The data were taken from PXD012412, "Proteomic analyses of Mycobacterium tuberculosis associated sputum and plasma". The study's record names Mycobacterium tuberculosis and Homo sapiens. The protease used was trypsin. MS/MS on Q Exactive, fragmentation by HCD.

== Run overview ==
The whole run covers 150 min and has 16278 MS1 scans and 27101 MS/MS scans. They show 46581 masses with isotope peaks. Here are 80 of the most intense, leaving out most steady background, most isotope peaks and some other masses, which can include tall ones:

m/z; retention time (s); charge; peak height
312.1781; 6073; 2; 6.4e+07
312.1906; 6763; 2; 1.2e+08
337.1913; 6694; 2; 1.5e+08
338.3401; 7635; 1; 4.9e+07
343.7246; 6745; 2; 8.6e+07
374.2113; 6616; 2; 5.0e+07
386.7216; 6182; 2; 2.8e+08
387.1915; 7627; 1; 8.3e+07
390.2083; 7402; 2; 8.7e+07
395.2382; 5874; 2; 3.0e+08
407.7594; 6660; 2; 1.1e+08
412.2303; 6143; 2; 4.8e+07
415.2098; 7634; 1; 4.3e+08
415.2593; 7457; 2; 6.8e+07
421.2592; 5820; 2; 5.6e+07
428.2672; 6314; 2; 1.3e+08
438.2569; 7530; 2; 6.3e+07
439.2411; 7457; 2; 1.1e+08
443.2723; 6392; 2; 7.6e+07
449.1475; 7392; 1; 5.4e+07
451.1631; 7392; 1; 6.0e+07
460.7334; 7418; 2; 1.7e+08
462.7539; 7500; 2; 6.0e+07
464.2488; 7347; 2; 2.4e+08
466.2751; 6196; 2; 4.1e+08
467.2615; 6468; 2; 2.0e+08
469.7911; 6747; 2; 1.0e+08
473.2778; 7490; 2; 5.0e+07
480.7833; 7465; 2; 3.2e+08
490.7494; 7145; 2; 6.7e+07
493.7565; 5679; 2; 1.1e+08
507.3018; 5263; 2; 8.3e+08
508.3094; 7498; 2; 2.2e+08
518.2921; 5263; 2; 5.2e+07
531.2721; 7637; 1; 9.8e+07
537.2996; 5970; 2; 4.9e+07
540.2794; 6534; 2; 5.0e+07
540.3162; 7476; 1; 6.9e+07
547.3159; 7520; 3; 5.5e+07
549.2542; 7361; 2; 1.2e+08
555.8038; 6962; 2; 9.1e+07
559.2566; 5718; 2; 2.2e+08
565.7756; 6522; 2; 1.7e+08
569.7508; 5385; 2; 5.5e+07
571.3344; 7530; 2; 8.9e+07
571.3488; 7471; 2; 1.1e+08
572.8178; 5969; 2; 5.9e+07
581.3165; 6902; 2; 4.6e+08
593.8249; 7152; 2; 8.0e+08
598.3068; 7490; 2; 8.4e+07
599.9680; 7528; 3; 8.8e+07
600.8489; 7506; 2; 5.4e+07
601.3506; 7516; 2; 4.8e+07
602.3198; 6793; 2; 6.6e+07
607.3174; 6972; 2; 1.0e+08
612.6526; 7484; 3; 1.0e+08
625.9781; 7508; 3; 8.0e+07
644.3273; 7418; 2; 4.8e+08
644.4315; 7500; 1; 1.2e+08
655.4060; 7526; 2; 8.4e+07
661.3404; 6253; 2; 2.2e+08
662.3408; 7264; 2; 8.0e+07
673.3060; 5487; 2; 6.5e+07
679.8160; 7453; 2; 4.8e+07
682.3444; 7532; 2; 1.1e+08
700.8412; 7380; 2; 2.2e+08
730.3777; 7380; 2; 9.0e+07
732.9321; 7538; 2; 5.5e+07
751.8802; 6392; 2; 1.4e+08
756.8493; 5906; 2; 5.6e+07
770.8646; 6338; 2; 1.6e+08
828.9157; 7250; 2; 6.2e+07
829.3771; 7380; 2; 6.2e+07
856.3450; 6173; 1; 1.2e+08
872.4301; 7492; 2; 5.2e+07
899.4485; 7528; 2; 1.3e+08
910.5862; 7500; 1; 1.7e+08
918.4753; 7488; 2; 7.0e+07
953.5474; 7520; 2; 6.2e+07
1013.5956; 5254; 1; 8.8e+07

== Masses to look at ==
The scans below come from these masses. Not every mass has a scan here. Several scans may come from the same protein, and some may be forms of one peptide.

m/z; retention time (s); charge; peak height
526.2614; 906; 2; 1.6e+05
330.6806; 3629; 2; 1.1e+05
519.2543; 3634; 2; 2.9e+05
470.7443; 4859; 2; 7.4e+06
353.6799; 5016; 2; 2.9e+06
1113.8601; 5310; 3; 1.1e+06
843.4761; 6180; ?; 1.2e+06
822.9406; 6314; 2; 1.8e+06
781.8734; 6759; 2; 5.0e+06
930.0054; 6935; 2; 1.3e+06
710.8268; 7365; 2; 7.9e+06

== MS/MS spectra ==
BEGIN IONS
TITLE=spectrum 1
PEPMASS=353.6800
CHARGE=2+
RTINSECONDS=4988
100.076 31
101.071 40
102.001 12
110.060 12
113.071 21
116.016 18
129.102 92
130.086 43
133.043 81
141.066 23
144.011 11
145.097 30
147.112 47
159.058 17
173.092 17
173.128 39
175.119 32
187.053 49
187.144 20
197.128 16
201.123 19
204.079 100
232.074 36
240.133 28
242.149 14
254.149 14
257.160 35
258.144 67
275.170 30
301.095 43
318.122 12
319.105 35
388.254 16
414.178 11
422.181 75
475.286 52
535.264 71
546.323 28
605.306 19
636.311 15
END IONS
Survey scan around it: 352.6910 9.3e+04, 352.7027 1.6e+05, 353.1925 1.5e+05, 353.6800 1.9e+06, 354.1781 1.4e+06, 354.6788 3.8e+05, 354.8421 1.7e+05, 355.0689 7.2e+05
Marked peaks: {"y1": 147.112, "y3": 275.170, "y4": 388.254, "y6": 605.306, "b3": 319.105, "y1-H2O": 129.102, "y1-NH3": 130.086, "y2-NH3": 201.123, "y3-H2O": 257.160, "y3-NH3": 258.144, "b2-H2O": 141.066, "b3-H2O": 301.095, "b4-H2O": 414.178, "internal IGA": 242.149, "C(cam) immonium": 133.043}
Peptide: TGC(+57.02)IGAK
Estimated confidence: 0.95
Source protein: Large ribosomal subunit protein uL5 (RPL11, P62913)

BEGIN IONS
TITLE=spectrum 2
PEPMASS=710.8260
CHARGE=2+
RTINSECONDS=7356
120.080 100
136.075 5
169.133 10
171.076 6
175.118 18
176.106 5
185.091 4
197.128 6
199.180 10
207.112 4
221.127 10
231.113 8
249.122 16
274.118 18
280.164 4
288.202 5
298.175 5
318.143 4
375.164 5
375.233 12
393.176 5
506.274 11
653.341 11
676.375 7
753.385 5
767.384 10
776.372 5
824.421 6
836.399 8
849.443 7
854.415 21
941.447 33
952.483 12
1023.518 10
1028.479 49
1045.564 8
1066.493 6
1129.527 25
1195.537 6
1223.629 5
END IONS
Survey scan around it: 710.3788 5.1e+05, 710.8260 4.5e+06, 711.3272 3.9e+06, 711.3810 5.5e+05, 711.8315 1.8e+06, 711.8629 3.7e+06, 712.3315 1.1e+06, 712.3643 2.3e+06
Marked peaks: {"y1": 175.118, "y2": 288.202, "y3": 375.233, "y4": 506.274, "y5": 653.341, "y6": 767.384, "y7": 854.415, "y8": 941.447, "y9": 1028.479, "y10": 1129.527, "b4": 393.176, "y7-H2O": 836.399, "b3-H2O": 274.118, "b4-H2O": 375.164, "internal FT-CO": 221.127, "internal FT-H2O": 231.113, "internal FT": 249.122, "F immonium": 120.080}
Peptide: GSFTSSSNFMSIR
Estimated confidence: 0.99
Source protein: Scavenger receptor cysteine-rich domain-containing protein DMBT1 (DMBT1, Q9UGM3)

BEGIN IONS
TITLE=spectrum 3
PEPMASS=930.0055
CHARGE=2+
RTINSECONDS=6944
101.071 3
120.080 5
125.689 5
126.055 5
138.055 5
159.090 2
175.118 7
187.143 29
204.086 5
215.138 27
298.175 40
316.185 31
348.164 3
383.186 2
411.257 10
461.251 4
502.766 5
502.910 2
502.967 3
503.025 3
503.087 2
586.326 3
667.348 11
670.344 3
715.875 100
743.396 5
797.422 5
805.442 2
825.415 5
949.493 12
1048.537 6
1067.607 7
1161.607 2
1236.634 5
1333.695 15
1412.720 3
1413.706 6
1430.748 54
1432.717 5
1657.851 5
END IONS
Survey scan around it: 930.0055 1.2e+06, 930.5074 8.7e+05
Marked peaks: {"y1": 175.118, "y7": 805.442, "y9": 949.493, "y12": 1236.634, "y13": 1333.695, "y13 2+": 667.348, "y14": 1430.748, "y14 2+": 715.875, "b2": 215.138, "b3": 316.185, "y14-NH3": 1413.706, "b3-H2O": 298.175, "b4-H2O": 411.257, "a2": 187.143}
Peptide: TITLPPSTVGSESSLTLR
Estimated confidence: 0.90
Source protein: Scavenger receptor cysteine-rich domain-containing protein DMBT1 (DMBT1, Q9UGM3)

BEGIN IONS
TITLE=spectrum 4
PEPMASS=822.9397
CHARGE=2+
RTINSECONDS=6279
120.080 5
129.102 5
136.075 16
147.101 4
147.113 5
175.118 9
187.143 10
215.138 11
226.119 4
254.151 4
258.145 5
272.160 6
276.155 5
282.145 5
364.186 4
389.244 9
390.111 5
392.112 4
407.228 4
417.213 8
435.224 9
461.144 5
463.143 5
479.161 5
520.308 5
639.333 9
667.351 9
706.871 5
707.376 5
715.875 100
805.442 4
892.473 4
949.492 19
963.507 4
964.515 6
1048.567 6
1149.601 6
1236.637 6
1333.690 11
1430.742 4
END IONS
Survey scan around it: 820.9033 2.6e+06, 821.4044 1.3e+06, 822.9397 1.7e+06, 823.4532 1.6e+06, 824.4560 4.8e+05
Compared with scan 3, this peptide measures about 214.13 Da lighter. Shared peaks include that scan's y1, y7, y9, y12, y13, y13 2+, y14 and y14 2+.
Marked peaks: {"y1": 175.118, "y7": 805.442, "y8": 892.473, "y9": 949.492, "y10": 1048.567, "y11": 1149.601, "y12": 1236.637, "y13": 1333.690, "y13 2+": 667.351, "y14": 1430.742, "y14 2+": 715.875, "b2": 215.138, "y14-H2O 2+": 706.871, "a2": 187.143, "internal TVG": 258.145, "internal PPS": 282.145, "y14-H2O 2+ isotope": 707.376}
Peptide: TLPPSTVGSESSLTLR
Estimated confidence: 0.99
Source protein: Scavenger receptor cysteine-rich domain-containing protein DMBT1 (DMBT1, Q9UGM3)

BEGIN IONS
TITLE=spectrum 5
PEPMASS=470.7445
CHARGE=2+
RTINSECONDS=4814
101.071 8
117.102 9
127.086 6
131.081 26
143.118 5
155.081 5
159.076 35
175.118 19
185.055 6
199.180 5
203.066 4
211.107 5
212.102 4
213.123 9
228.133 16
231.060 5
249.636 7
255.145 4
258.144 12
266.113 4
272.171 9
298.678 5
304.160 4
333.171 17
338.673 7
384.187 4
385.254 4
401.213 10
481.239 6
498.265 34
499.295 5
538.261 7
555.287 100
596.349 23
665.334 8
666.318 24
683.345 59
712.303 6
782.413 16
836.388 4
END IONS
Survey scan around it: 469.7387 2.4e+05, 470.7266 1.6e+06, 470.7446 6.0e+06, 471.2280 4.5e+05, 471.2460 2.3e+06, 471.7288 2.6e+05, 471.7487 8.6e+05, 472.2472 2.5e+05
Marked peaks: {"y1": 175.118, "y2": 304.160, "y3": 401.213, "y4": 498.265, "y4 2+": 249.636, "y5": 555.287, "y6": 683.345, "y7": 782.413, "b2": 159.076, "b3": 258.144, "y3-NH3": 384.187, "y4-NH3": 481.239, "y5-NH3": 538.261, "y6-H2O": 665.334, "y6-NH3": 666.318, "y6-H2O 2+": 333.171, "a2": 131.081, "internal GP-CO": 127.086, "internal GP": 155.081, "internal VQ": 228.133, "Q immonium": 101.071}
Peptide: SAVQGPPER
Estimated confidence: 0.99
Source protein: Immunoglobulin heavy constant alpha 1 (IGHA1, P01876) (or a close relative)

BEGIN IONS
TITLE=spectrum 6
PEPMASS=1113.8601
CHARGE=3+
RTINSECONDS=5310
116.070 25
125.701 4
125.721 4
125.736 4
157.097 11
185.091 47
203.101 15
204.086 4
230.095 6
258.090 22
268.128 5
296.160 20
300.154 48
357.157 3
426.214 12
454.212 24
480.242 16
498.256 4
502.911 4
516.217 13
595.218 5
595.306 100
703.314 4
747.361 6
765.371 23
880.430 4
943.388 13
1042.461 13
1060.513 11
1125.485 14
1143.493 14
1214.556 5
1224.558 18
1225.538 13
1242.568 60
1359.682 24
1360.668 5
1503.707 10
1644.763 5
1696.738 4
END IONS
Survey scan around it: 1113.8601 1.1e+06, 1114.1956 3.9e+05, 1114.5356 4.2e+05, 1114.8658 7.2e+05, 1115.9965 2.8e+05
Marked peaks: {"y1": 116.070, "y2": 203.101, "y3": 300.154, "y5": 498.256, "y6": 595.306, "y9": 880.430, "y14": 1359.682, "b4": 516.217, "b8": 943.388, "b9": 1042.461, "b10": 1143.493, "b11": 1242.568, "y2-H2O": 185.091, "y5-H2O": 480.242, "y8-H2O": 765.371, "b10-H2O": 1125.485, "b11-H2O": 1224.558, "b11-NH3": 1225.538, "internal PC(+57.02)-CO": 230.095, "internal PC(+57.02)": 258.090, "internal TPP": 296.160, "internal VPC(+57.02)": 357.157, "internal VPC(+57.02)P": 454.212}
Peptide: HYTNPSQDVTVPC(+57.02)PVPSTPPTPSPSTPPTPSP
Estimated confidence: 0.90
Source protein: Immunoglobulin heavy constant alpha 1 (IGHA1, P01876)

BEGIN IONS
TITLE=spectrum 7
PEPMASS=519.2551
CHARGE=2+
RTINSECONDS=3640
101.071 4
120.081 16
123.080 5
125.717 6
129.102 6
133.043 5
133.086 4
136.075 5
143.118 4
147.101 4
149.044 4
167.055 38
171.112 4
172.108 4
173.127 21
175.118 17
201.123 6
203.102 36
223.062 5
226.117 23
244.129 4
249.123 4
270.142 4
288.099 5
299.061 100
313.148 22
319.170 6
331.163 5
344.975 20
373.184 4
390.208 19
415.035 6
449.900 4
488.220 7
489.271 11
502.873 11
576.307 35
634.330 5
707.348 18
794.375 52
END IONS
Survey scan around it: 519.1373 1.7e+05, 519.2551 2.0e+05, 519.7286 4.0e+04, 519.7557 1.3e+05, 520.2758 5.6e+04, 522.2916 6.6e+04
Marked peaks: {"y1": 175.118, "y3": 319.170, "y4": 390.208, "y5": 489.271, "y6": 576.307, "y7": 707.348, "y8": 794.375, "b2": 244.129, "b3": 331.163, "y4-NH3": 373.184, "b2-H2O": 226.117, "b3-H2O": 313.148}
Peptide: (+43.01)-SISMSVAGSR
Estimated confidence: 0.85
Source protein: Keratin, type II cytoskeletal 4 (KRT4, P19013) (or a close relative), a common contaminant

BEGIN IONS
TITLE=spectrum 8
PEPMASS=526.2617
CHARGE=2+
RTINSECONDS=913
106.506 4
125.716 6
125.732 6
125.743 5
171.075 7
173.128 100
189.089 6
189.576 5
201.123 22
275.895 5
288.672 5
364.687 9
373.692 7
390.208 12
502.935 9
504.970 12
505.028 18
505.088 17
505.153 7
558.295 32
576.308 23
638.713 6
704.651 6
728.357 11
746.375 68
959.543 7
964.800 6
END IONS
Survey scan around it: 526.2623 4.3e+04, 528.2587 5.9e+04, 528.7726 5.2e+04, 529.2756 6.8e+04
Marked peaks: {"y5": 576.308, "b2": 201.123, "b7": 746.375, "y5-H2O": 558.295, "b7-H2O": 728.357, "a2": 173.128}
Peptide: LSGMSNRSSI
Estimated confidence: 0.35
Source protein: Histone-lysine N-methyltransferase 2A (KMT2A, Q03164), if the peptide is right

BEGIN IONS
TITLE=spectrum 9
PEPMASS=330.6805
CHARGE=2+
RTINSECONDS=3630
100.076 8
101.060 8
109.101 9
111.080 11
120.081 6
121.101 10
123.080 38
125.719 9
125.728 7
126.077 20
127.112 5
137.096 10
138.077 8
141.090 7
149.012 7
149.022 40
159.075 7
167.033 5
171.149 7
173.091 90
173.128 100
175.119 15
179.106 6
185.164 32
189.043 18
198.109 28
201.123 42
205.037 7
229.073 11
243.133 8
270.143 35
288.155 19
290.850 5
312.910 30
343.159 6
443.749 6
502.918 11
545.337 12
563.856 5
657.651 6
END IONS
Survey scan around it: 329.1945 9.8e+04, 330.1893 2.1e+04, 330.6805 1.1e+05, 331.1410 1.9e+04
Marked peaks: {"y2": 173.091, "b2": 201.123, "b3": 288.155, "b3-H2O": 270.143, "a2": 173.128}
Peptide: SLSLSPG
Estimated confidence: 0.70
Source protein: Immunoglobulin gamma-1 heavy chain (P0DOX5) (or a close relative), if the peptide is right

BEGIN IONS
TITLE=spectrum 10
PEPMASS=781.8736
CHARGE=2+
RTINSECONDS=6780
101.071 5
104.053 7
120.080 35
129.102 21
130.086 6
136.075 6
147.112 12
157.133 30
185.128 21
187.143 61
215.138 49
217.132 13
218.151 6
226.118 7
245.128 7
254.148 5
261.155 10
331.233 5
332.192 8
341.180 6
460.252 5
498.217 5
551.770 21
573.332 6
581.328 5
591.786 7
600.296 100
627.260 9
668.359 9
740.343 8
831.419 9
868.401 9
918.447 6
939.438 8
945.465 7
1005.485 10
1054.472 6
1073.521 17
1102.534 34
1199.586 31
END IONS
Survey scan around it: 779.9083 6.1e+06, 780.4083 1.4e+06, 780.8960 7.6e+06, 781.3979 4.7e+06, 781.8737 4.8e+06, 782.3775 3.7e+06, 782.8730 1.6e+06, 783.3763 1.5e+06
Marked peaks: {"y1": 147.112, "y2": 218.151, "y3": 331.233, "y5": 581.328, "y6": 668.359, "y7": 831.419, "y8": 945.465, "y10": 1073.521, "b2": 185.128, "y1-H2O": 129.102, "y1-NH3": 130.086, "b3-H2O": 254.148, "b4-H2O": 341.180, "a2": 157.133, "M immonium": 104.053, "Y immonium": 136.075}
Peptide: ALSSMGANYSSYLAK
Estimated confidence: 0.99
Source protein: Troponin T, fast skeletal muscle (TNNT3, P45378)

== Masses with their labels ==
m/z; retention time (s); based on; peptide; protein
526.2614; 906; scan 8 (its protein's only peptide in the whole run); LSGMSNRSSI (only a guess); KMT2A, if the peptide is right (rests on one peptide)
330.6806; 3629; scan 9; SLSLSPG (uncertain); Immunoglobulin gamma-1 heavy chain (P0DOX5) (or a close relative), if the peptide is right
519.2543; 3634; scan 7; (+43.01)-SISMSVAGSR; KRT4 (or a close relative), a contaminant
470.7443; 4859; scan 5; SAVQGPPER; IGHA1 (or a close relative)
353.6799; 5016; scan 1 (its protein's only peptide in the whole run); TGC(+57.02)IGAK; RPL11 (rests on one peptide)
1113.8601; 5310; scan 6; HYTNPSQDVTVPC(+57.02)PVPSTPPTPSPSTPPTPSP; IGHA1
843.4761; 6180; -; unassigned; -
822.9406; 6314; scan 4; TLPPSTVGSESSLTLR; DMBT1
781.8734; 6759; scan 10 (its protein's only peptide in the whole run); ALSSMGANYSSYLAK; TNNT3 (rests on one peptide)
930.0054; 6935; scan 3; TITLPPSTVGSESSLTLR; DMBT1
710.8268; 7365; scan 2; GSFTSSSNFMSIR; DMBT1

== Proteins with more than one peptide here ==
- Scans 2, 3 and 4: 3 peptides of Scavenger receptor cysteine-rich domain-containing protein DMBT1 (DMBT1, Q9UGM3). These scans cover residues 717-734 and 2086-2098 of its 2413 residues.
- Scans 5 and 6: 2 peptides of Immunoglobulin heavy constant alpha 1 (IGHA1, P01876). These scans cover residues 89-120 and 169-177 of its 398 residues. 1 of the peptides could also come from a close relative.